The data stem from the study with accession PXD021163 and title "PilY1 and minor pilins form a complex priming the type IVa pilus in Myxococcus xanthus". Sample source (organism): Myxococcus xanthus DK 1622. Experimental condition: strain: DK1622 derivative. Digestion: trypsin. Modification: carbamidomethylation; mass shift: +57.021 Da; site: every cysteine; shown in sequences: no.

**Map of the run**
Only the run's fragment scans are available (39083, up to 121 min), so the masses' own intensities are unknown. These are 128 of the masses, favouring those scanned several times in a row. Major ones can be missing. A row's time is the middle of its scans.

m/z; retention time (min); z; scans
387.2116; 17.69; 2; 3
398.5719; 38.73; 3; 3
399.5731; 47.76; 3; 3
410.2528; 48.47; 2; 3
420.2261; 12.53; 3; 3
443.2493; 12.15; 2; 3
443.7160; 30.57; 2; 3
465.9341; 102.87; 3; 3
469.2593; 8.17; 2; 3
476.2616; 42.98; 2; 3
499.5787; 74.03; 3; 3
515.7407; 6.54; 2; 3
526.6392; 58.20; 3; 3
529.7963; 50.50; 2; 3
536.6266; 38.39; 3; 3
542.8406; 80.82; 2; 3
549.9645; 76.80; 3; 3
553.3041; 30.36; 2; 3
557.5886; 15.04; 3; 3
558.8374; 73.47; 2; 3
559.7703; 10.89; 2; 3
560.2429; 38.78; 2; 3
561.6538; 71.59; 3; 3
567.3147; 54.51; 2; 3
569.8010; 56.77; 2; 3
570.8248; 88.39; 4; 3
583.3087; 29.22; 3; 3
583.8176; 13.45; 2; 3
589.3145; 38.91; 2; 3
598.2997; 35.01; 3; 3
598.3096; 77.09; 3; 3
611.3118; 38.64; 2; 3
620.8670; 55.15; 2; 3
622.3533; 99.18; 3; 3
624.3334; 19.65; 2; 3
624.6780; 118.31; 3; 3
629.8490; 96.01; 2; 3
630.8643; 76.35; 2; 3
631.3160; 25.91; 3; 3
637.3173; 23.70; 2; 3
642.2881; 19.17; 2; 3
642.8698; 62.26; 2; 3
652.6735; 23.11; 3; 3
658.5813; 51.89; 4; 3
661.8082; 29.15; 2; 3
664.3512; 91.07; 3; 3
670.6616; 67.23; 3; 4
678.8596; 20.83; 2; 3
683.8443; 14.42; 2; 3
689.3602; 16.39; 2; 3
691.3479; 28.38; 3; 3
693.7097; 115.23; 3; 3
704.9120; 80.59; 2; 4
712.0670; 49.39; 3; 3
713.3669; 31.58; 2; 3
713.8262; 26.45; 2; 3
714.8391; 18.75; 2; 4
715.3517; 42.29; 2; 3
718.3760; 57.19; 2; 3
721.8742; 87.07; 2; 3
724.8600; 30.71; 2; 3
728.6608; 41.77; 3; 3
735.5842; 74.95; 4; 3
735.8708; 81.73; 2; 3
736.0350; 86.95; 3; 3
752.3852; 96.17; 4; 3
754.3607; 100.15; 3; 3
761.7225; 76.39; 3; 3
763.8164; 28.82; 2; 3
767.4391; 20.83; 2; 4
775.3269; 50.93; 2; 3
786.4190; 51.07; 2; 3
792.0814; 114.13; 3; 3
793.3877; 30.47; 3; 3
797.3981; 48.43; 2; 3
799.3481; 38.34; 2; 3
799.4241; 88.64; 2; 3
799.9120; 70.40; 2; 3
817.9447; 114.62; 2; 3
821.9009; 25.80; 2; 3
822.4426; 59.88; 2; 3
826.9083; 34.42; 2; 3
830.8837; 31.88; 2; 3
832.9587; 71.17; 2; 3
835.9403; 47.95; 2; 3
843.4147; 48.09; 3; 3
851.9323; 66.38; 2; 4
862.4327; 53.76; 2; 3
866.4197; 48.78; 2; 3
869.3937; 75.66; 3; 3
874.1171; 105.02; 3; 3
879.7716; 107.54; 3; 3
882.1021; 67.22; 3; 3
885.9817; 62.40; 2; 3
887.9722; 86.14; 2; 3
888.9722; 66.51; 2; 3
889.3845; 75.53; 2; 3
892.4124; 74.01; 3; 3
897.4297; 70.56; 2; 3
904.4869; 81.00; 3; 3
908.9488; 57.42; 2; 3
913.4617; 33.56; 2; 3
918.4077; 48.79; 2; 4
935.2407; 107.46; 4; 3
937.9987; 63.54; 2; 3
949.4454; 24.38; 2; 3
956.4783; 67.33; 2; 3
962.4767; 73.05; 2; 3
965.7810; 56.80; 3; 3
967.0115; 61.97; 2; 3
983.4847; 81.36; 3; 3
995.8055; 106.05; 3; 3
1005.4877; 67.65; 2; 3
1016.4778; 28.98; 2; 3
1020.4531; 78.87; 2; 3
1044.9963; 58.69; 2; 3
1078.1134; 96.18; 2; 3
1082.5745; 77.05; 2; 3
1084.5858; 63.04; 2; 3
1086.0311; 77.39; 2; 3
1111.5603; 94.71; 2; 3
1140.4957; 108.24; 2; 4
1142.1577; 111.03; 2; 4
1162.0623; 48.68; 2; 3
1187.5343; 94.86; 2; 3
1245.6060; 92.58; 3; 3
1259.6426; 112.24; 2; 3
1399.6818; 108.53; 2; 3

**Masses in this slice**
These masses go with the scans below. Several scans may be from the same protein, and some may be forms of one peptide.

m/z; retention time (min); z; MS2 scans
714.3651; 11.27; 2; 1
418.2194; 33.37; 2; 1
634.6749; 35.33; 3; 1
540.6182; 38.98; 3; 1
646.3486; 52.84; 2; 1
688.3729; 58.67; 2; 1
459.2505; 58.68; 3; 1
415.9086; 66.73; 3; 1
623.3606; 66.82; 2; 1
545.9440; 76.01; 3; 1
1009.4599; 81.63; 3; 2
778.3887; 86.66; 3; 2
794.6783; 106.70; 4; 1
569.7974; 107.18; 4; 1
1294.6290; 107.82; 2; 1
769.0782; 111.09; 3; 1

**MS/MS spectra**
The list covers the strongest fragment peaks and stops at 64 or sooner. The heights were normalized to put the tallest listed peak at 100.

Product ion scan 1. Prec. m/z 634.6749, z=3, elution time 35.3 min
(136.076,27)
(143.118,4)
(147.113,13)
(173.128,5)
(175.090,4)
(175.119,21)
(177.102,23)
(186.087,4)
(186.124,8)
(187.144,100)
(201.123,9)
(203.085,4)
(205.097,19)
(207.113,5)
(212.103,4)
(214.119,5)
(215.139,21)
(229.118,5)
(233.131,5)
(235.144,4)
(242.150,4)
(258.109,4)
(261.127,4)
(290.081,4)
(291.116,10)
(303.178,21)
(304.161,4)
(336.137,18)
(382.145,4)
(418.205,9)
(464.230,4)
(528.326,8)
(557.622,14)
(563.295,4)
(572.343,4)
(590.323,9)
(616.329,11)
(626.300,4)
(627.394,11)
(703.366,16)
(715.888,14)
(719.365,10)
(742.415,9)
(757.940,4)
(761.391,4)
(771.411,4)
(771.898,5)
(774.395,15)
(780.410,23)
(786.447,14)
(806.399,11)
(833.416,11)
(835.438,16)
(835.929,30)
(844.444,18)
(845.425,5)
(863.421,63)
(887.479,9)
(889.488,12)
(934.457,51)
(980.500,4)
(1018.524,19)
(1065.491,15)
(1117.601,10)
Identified fragments:
* 147.113 = y1
* 187.144 = a2
* 215.139 = b2
* 528.326 = y5
* 563.295 = y15+++
* 627.394 = y6
* 715.888 = y13++
* 742.415 = y7
* 771.411 = y14-H2O++
* 771.898 = y14-NH3++
* 780.410 = y14++
* 835.438 = y15-H2O++
* 835.929 = y15-NH3++
* 844.444 = y15++
* 889.488 = y8
* 1018.524 = y9
* 1117.601 = y10
Call: TLQEGQKVEFDVARGPK (confidence 0.99)

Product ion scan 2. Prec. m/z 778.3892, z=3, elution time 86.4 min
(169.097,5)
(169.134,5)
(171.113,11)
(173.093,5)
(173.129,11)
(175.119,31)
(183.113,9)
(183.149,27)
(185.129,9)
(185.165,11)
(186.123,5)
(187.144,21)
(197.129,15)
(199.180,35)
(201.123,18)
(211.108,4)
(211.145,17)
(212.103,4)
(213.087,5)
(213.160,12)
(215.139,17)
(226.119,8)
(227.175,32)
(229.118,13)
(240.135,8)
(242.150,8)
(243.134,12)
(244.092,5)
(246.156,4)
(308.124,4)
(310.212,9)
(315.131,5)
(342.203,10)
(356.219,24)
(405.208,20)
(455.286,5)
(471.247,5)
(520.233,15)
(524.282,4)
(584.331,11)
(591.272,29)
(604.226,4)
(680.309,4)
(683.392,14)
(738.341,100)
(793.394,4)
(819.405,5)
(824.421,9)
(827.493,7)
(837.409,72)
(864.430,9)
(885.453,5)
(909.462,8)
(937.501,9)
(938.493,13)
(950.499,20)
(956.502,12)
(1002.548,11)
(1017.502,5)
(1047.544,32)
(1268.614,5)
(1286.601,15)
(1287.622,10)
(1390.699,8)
Identified fragments: nothing assigned
Call: unassigned

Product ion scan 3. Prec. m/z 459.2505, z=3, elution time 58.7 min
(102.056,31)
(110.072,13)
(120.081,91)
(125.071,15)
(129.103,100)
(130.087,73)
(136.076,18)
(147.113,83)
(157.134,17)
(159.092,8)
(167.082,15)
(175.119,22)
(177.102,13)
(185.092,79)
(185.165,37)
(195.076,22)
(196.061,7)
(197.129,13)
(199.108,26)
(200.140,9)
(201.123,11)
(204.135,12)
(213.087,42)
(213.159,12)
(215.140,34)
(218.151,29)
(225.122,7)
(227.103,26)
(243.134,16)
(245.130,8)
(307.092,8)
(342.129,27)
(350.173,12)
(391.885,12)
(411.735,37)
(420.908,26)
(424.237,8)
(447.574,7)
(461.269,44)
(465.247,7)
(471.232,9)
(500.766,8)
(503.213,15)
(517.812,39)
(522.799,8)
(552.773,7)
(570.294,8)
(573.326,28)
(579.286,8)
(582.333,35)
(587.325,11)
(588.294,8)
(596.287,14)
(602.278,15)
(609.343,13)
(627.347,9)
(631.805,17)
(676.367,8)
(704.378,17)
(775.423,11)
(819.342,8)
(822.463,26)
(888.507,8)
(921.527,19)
Identified fragments:
* 102.056 = immonium E
* 120.081 = immonium F
* 129.103 = y1-H2O
* 130.087 = y1-NH3
* 147.113 = y1
* 185.092 = a2
* 185.165 = internal LV-CO
* 195.076 = b2-H2O
* 199.108 = internal PE-CO
* 200.140 = y2-H2O
* 201.123 = y2-NH3
* 213.087 = b2
* 213.159 = internal LV
* 215.140 = internal EL-CO
* 218.151 = y2
* 225.122 = internal EL-H2O
* 227.103 = internal PE
* 243.134 = internal EL
* 245.130 = internal PF
* 342.129 = b3
* 411.735 = y7++
* 420.908 = y11+++
* 461.269 = y8++
* 517.812 = y9++
* 573.326 = y10-H2O++
* 582.333 = y10++
* 609.343 = y5
* 822.463 = y7
* 921.527 = y8
Call: DPELVGRPFFAK (confidence 0.99)

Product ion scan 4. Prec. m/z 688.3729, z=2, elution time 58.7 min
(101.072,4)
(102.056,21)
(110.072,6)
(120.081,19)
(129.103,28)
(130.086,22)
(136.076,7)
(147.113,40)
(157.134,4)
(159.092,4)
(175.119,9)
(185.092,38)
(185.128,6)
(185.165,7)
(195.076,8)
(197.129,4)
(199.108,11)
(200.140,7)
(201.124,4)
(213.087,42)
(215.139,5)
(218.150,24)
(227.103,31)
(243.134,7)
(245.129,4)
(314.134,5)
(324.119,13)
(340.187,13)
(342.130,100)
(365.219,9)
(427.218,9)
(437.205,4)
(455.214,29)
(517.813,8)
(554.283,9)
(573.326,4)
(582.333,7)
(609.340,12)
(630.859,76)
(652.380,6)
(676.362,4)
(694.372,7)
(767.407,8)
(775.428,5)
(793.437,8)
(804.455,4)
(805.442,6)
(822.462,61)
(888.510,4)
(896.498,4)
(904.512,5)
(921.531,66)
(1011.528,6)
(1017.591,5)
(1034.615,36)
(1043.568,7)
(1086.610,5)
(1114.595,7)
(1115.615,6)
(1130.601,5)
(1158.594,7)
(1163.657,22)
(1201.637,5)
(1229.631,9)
Same neutral mass as scan 3, at another charge and at about the same time. Shared peaks include scan 3's b3, y1, y2, y5, y7, y8, y9++ and y10++.
Identified fragments:
* 102.056 = immonium E
* 120.081 = immonium F
* 129.103 = y1-H2O
* 130.086 = y1-NH3
* 147.113 = y1
* 185.092 = a2
* 195.076 = b2-H2O
* 199.108 = internal PE-CO
* 200.140 = y2-H2O
* 201.124 = y2-NH3
* 213.087 = b2
* 215.139 = internal EL-CO
* 218.150 = y2
* 227.103 = internal PE
* 243.134 = internal EL
* 245.129 = internal PF
* 314.134 = a3
* 324.119 = b3-H2O
* 340.187 = internal PEL
* 342.130 = b3
* 365.219 = y3
* 427.218 = a4
* 437.205 = b4-H2O
* 455.214 = b4
* 517.813 = y9++
* 554.283 = b5
* 573.326 = y10-H2O++
* 582.333 = y10++
* 609.340 = y5
* 630.859 = y11++
* 652.380 = internal PELVGR
* 767.407 = b7
* 805.442 = y7-NH3
* 822.462 = y7
* 904.512 = y8-NH3
* 921.531 = y8
* 1011.528 = b9
* 1017.591 = y9-NH3
* 1034.615 = y9
* 1130.601 = a10
* 1158.594 = b10
* 1163.657 = y10
* 1201.637 = a11
* 1229.631 = b11
Call: DPELVGRPFFAK (confidence 0.99)

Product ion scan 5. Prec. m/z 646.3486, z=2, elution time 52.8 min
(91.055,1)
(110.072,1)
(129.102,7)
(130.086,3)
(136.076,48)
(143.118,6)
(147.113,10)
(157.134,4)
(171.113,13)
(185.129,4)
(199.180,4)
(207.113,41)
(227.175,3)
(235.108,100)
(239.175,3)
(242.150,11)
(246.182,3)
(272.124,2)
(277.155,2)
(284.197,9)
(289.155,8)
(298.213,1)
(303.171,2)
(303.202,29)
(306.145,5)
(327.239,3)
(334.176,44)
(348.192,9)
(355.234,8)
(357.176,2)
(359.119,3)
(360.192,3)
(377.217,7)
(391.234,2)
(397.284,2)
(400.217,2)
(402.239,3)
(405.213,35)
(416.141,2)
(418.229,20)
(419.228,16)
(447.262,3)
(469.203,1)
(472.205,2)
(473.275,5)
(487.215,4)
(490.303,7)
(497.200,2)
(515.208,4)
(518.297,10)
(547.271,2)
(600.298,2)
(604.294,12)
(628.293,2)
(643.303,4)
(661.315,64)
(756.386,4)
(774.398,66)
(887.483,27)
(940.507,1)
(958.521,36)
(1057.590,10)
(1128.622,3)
Identified fragments: nothing assigned
Call: unknown

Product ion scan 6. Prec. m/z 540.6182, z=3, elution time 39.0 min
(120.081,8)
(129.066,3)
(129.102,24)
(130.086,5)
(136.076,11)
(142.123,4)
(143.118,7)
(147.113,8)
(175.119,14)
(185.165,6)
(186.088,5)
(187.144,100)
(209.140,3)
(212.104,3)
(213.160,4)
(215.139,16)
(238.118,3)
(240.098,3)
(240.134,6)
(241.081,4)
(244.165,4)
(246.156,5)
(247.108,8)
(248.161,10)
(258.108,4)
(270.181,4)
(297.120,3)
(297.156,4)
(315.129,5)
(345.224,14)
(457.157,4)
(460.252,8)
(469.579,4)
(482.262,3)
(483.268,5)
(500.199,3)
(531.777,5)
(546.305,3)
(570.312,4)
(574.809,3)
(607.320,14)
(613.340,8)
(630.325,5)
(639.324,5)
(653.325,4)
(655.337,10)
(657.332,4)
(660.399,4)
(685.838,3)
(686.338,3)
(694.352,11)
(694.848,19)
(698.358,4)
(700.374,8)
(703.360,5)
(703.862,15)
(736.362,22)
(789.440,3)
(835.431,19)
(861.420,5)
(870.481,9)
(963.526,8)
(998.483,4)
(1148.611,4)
Compared with scan 1, this peptide measures about 282.17 Da lighter. Recurring here: that scan's b2. Moved by the same mass: scan 1's y5 to 246.156 (y2 here), y6 to 345.224 (y3 here), y7 to 460.252 (y4 here), y8 to 607.320 (y5 here), y9 to 736.362 (y6 here).
Identified fragments:
* 120.081 = immonium F
* 175.119 = y1
* 186.088 = internal GQ
* 187.144 = a2
* 215.139 = b2
* 240.098 = internal QE-H2O
* 246.156 = y2
* 258.108 = internal QE
* 297.120 = internal QEG-H2O
* 315.129 = internal QEG
* 345.224 = y3
* 460.252 = y4
* 482.262 = y8++
* 574.809 = y10++
* 607.320 = y5
* 630.325 = y11-H2O++
* 639.324 = y11++
* 694.352 = y12-H2O++
* 694.848 = y12-NH3++
* 703.360 = y12++
* 736.362 = y6
* 835.431 = y7
* 963.526 = y8
* 1148.611 = y10
Call: TLQEGQKVEFDVAR (confidence 0.99)
Probably mixed in: TLPPTLHYQSPNPR (3+), giving y4 483.268, y6 698.358, y7 861.420, y8 998.483

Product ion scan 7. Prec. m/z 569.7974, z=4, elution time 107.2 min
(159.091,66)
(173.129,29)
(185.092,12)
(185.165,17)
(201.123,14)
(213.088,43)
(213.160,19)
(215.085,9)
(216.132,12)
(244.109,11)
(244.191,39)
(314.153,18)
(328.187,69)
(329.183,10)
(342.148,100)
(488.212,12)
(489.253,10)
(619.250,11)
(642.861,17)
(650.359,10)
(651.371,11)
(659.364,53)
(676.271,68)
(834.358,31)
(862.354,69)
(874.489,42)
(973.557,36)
Identified fragments:
* 159.091 = immonium W
* 173.129 = internal SI-CO
* 185.165 = internal IV-CO
* 201.123 = internal SI
* 213.160 = internal IV
* 216.132 = internal SK
* 244.109 = internal GW
* 329.183 = internal LQS
* 488.212 = b4
* 489.253 = y4
* 619.250 = b5
* 642.861 = y12-NH3++
* 651.371 = y12++
* 659.364 = y6
* 676.271 = b6
* 834.358 = a7
* 862.354 = b7
* 874.489 = y8
* 973.557 = y9
Call: RDESMGWLQSIVSKGLGWAR (confidence 0.90)

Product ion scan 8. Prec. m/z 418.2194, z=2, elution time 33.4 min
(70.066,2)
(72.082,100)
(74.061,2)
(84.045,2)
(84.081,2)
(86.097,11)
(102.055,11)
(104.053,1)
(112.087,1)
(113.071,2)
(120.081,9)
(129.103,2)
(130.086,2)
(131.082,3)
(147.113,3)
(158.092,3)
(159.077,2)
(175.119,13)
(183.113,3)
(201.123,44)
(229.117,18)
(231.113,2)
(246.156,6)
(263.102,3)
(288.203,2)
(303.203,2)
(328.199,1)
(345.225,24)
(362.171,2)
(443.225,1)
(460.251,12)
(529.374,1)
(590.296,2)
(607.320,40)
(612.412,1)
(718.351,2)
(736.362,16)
Compared with scan 6, the neutral mass is about 784.41 Da lighter. Recurring here: that scan's y1, y2, y3, y4, y5 and y6.
Identified fragments:
* 72.082 = immonium V
* 84.045 = immonium E-H2O
* 102.055 = immonium E
* 112.087 = immonium R-NH3
* 120.081 = immonium F
* 158.092 = y1-NH3
* 175.119 = y1
* 201.123 = a2
* 229.117 = b2
* 246.156 = y2
* 263.102 = internal FD
* 328.199 = y3-NH3
* 345.225 = y3
* 362.171 = internal FDV
* 443.225 = y4-NH3
* 460.251 = y4
* 590.296 = y5-NH3
* 607.320 = y5
* 718.351 = y6-H2O
* 736.362 = y6
Call: VEFDVAR (confidence 0.99)

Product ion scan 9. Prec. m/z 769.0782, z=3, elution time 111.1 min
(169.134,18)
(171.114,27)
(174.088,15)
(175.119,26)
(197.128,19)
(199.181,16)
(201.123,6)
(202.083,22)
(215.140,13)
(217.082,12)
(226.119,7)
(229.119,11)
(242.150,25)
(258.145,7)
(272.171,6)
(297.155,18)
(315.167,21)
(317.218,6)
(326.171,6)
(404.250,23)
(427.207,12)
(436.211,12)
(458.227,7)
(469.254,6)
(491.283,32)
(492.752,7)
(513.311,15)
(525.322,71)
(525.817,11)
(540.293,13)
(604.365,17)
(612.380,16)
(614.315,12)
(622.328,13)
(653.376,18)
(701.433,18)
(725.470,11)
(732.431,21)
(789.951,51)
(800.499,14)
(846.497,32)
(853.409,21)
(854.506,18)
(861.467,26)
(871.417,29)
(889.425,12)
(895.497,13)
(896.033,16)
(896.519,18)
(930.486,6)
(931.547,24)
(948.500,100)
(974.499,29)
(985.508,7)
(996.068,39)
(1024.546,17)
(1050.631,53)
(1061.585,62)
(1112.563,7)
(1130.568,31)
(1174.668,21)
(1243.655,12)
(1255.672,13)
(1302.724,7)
Identified fragments: nothing assigned
Call: no confident match

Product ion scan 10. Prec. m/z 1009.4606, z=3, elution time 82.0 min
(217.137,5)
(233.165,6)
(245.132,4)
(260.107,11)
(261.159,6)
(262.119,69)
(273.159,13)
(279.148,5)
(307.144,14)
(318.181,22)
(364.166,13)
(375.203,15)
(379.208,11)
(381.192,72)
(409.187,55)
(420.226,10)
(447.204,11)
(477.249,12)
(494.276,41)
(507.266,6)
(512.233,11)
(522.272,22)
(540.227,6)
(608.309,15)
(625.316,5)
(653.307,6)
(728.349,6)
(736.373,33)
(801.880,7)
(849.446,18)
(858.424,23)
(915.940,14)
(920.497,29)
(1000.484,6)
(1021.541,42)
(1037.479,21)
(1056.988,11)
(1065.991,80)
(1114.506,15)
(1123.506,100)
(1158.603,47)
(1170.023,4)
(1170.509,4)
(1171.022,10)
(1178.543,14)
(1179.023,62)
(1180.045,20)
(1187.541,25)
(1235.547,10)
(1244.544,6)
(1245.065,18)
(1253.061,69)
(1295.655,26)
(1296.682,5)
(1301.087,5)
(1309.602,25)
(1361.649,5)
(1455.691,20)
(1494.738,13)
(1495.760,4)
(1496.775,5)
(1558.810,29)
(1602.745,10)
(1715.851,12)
Identified fragments:
* 217.137 = internal IM-CO
* 233.165 = internal FI-CO
* 245.132 = internal IM
* 260.107 = internal MQ
* 261.159 = internal FI
* 262.119 = b3
* 318.181 = internal GFI
* 379.208 = y3
* 381.192 = a4
* 409.187 = b4
* 494.276 = a5
* 507.266 = y4
* 522.272 = b5
* 608.309 = y5
* 625.316 = a6
* 653.307 = b6
* 728.349 = y12++
* 736.373 = y6
* 801.880 = y13++
* 849.446 = y7
* 858.424 = y14++
* 915.940 = y15++
* 920.497 = y8
* 1021.541 = y9
* 1037.479 = y18++
* 1056.988 = y19-H2O++
* 1065.991 = y19++
* 1114.506 = y20-H2O++
* 1123.506 = y20++
* 1158.603 = y10
* 1178.543 = y21-H2O++
* 1179.023 = y21-NH3++
* 1187.541 = y21++
* 1244.544 = y22-NH3++
* 1253.061 = y22++
* 1295.655 = y11
* 1301.087 = y23-NH3++
* 1309.602 = y23++
* 1455.691 = y12
* 1602.745 = y13
* 1715.851 = y14
Call: GFGFIMQDGGGEDLFCHHTAIQTQGFR (confidence 0.99)

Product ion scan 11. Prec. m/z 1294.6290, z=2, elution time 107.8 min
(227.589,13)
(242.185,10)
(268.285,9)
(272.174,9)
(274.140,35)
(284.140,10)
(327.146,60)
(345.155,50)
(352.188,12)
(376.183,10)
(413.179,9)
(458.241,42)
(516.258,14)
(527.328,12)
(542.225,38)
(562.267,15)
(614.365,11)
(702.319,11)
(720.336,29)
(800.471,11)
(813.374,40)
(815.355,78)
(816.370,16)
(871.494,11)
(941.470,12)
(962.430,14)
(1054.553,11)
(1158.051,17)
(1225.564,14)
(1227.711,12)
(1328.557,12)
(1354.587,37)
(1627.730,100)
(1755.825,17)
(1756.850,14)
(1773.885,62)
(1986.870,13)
Identified fragments:
* 242.185 = internal LK
* 274.140 = y3
* 284.140 = internal PW
* 327.146 = b3-H2O
* 345.155 = b3
* 458.241 = b4
* 542.225 = internal PWEE
* 562.267 = internal WLFD
* 702.319 = b6-H2O
* 720.336 = b6
* 815.355 = y7
* 962.430 = y8
* 1158.051 = b20++
* 1627.730 = y15
* 1755.825 = y16
* 1756.850 = b16-NH3
* 1773.885 = b16
Call: ASWLFDLKPAMGATHFPWEEPSA (confidence 0.90)

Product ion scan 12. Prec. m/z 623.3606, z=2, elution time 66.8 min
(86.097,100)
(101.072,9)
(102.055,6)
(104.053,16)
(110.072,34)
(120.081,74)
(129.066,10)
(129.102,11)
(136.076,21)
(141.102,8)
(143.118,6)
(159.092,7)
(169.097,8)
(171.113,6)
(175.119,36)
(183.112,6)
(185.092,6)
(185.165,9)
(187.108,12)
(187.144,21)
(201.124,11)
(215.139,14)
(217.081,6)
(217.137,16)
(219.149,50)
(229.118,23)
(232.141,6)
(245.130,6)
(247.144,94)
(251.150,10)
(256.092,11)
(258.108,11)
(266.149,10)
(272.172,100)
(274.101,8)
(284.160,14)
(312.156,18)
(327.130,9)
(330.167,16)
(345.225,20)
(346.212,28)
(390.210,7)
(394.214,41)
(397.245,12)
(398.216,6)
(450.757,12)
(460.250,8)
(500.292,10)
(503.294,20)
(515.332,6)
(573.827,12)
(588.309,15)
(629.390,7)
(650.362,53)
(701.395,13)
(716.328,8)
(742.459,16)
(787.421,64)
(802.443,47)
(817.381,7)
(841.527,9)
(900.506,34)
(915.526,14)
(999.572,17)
Identified fragments:
* 86.097 = immonium L/I
* 101.072 = immonium Q
* 110.072 = immonium H
* 120.081 = immonium F
* 175.119 = y1
* 219.149 = a2
* 247.144 = b2
* 251.150 = internal LH
* 346.212 = b3
* 390.210 = y3
* 394.214 = y6++
* 398.216 = internal LHF
* 450.757 = y7++
* 500.292 = y8++
* 503.294 = y4
* 573.827 = y9++
* 650.362 = y5
* 787.421 = y6
* 900.506 = y7
* 999.572 = y8
Call: VFVLHFIQSR (confidence 0.99)

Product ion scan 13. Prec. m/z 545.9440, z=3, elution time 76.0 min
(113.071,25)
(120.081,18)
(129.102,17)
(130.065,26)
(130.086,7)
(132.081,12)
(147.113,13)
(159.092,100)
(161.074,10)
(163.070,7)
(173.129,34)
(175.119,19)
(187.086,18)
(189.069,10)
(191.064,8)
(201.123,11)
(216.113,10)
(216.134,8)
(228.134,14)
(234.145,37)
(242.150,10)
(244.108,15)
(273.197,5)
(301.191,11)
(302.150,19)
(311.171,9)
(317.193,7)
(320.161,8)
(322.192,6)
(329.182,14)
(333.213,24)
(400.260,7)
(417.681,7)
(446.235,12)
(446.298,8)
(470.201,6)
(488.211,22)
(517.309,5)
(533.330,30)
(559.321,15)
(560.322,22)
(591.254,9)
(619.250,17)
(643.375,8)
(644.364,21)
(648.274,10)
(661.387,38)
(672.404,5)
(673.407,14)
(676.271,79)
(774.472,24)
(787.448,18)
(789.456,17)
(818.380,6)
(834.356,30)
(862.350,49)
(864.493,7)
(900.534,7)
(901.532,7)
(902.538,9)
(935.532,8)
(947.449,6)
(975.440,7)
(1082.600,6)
Against scan 7, the neutral mass is about 640.35 Da lighter. The peaks in common include scan 7's b4, b5, b6 and b7. Shifted by that mass: scan 7's y8 to 234.145 (y2 here), y9 to 333.213 (y3 here).
Identified fragments:
* 129.102 = y1-H2O
* 130.086 = y1-NH3
* 147.113 = y1
* 159.092 = immonium W
* 161.074 = internal MG-CO
* 173.129 = internal SI-CO
* 189.069 = internal MG
* 201.123 = internal SI
* 216.113 = internal GW-CO
* 216.134 = y2-H2O
* 234.145 = y2
* 242.150 = internal LQ
* 244.108 = internal GW
* 311.171 = internal LQS-H2O
* 322.192 = y6-H2O++
* 329.182 = internal LQS
* 333.213 = y3
* 446.298 = y4
* 470.201 = b4-H2O
* 488.211 = b4
* 533.330 = y5
* 591.254 = a5
* 619.250 = b5
* 643.375 = y6-H2O
* 644.364 = y6-NH3
* 648.274 = a6
* 661.387 = y6
* 676.271 = b6
* 774.472 = y7
* 834.356 = a7
* 862.350 = b7
* 975.440 = b8
Call: RDESMGWLQSIVSK (confidence 0.99)

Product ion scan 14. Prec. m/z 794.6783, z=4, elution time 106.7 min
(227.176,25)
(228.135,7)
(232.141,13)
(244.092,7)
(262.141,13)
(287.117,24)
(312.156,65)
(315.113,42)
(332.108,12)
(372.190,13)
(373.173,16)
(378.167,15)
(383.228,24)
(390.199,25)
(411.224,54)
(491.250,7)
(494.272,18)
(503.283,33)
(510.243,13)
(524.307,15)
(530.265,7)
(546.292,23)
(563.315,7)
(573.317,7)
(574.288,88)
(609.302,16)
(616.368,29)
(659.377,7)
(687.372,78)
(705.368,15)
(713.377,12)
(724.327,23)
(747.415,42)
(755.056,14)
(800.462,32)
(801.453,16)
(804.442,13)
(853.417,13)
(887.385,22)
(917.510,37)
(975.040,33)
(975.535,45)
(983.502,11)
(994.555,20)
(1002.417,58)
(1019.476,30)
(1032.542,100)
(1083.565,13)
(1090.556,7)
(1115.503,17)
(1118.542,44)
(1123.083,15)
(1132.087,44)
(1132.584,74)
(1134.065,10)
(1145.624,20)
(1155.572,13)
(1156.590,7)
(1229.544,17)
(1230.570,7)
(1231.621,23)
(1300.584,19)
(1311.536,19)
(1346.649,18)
Identified fragments:
* 227.176 = b2
* 262.141 = y2
* 312.156 = internal PVD
* 315.113 = internal PGC
* 372.190 = y3-H2O
* 373.173 = y3-NH3
* 378.167 = internal DVY
* 390.199 = y3
* 411.224 = internal PVDV
* 491.250 = internal DVYI
* 503.283 = y4
* 573.317 = y10++
* 574.288 = internal PVDVY
* 616.368 = y5
* 687.372 = internal PVDVYI
* 705.368 = internal PPRPEQ
* 747.415 = y6
* 755.056 = y20+++
* 800.462 = b7
* 917.510 = y8
* 975.040 = y17++
* 975.535 = y17++ iso1
* 1032.542 = y9
* 1083.565 = y19++
* 1123.083 = y20-H2O++
* 1132.087 = y20++
* 1132.584 = y20++ iso1
* 1145.624 = y10
Call: IIPVDVYIPGCPPRPEQVLDGLMLLQDK (confidence 0.90)
Probably mixed in: SDEPSLQLLVANLDYDDYVGR (3+), giving y2 232.141, b3 332.108, y4 494.272, y5 609.302, y6 724.327, b9 983.502, y8 1002.417, y9 1115.503, y10 1229.544, y11 1300.584

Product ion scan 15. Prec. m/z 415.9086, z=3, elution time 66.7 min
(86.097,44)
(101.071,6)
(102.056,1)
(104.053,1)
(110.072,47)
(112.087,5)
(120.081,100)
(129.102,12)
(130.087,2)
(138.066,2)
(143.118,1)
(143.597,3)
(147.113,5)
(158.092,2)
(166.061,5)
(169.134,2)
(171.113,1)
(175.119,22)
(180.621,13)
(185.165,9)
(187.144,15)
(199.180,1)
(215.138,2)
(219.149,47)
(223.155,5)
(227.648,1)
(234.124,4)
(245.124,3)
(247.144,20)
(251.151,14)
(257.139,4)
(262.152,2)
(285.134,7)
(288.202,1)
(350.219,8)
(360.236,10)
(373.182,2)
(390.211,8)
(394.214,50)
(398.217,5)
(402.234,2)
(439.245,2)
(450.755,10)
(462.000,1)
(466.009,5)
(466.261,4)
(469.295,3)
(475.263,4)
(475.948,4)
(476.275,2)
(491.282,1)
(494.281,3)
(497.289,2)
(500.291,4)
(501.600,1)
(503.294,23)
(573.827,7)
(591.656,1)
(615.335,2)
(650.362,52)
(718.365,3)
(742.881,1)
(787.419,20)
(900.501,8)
Same neutral mass as scan 12, in a different charge state and at about the same time. Shared peaks include scan 12's y4, y5, y6, y6++, y7, y7++, y8++ and y9++.
Identified fragments:
* 86.097 = immonium L/I
* 101.071 = immonium Q
* 110.072 = immonium H
* 112.087 = immonium R-NH3
* 120.081 = immonium F
* 158.092 = y1-NH3
* 175.119 = y1
* 219.149 = a2
* 223.155 = internal LH-CO
* 245.124 = y2-NH3
* 247.144 = b2
* 251.151 = internal LH
* 257.139 = internal HF-CO
* 262.152 = y2
* 285.134 = internal HF
* 350.219 = internal VLH
* 373.182 = y3-NH3
* 390.211 = y3
* 394.214 = y6++
* 398.217 = internal LHF
* 450.755 = y7++
* 491.282 = y8-H2O++
* 497.289 = internal FVLH
* 500.291 = y8++
* 503.294 = y4
* 573.827 = y9++
* 650.362 = y5
* 787.419 = y6
* 900.501 = y7
Call: VFVLHFIQSR (confidence 0.99)

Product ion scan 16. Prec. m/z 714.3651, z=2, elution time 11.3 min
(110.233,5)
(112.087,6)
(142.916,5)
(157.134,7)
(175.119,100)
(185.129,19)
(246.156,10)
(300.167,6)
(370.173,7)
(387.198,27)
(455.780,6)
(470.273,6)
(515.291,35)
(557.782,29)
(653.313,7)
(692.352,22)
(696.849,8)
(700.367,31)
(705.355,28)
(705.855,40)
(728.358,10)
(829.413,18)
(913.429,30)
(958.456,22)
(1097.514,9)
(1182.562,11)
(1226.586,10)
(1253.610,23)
Identified fragments:
* 112.087 = immonium R-NH3
* 157.134 = a2
* 175.119 = y1
* 185.129 = b2
* 246.156 = y2
* 300.167 = y3-NH3
* 470.273 = b4
* 515.291 = y5
* 557.782 = y10++
* 700.367 = y7
* 705.355 = precursor-H2O++
* 705.855 = precursor-NH3++
* 728.358 = b6
* 829.413 = y8
* 913.429 = b8
* 958.456 = y9
* 1097.514 = y10-NH3
* 1182.562 = b11
* 1226.586 = y11-NH3
* 1253.610 = b12
Call: IAEREEANPTAAR (confidence 0.99)

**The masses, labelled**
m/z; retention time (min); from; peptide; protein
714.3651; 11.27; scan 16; IAEREEANPTAAR; nuoB
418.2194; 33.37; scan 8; VEFDVAR; Cold-shock protein, CspA family (Q1D730)
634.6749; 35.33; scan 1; TLQEGQKVEFDVARGPK; Cold-shock protein, CspA family (Q1D730)
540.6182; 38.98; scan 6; TLQEGQKVEFDVAR; Cold-shock protein, CspA family (Q1D730)
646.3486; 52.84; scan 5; no label; -
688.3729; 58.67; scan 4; DPELVGRPFFAK; Radical SAM core domain-containing protein (Q1CYY1)
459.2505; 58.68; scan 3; DPELVGRPFFAK; Radical SAM core domain-containing protein (Q1CYY1)
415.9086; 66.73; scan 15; VFVLHFIQSR; Radical SAM core domain-containing protein (Q1CYY1)
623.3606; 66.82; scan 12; VFVLHFIQSR; Radical SAM core domain-containing protein (Q1CYY1)
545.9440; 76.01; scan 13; RDESMGWLQSIVSK; nuoB
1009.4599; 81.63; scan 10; GFGFIMQDGGGEDLFCHHTAIQTQGFR; Cold-shock protein, CspA family (Q1D730)
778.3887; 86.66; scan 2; no label; -
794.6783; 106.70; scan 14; IIPVDVYIPGCPPRPEQVLDGLMLLQDK; nuoB
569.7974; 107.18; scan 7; RDESMGWLQSIVSKGLGWAR; nuoB
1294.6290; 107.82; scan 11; ASWLFDLKPAMGATHFPWEEPSA; Radical SAM core domain-containing protein (Q1CYY1)
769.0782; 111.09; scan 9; no label; -

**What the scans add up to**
- Scans 1, 6, 8 and 10: 4 peptides of Cold-shock protein, CspA family (MXAN_3345, Q1D730). These scans cover residues 14-57 of its 67 residues.
- Scans 3, 4, 11, 12 and 15: 3 peptides of Radical SAM core domain-containing protein (MXAN_6263, Q1CYY1). These scans cover residues 394-415 and 420-442 of its 442 residues.
- Scans 7, 13, 14 and 16: 4 peptides of NADH-quinone oxidoreductase subunit B (nuoB, Q1D8S3). These scans cover residues 14-33, 131-158 and 166-178 of its 187 residues.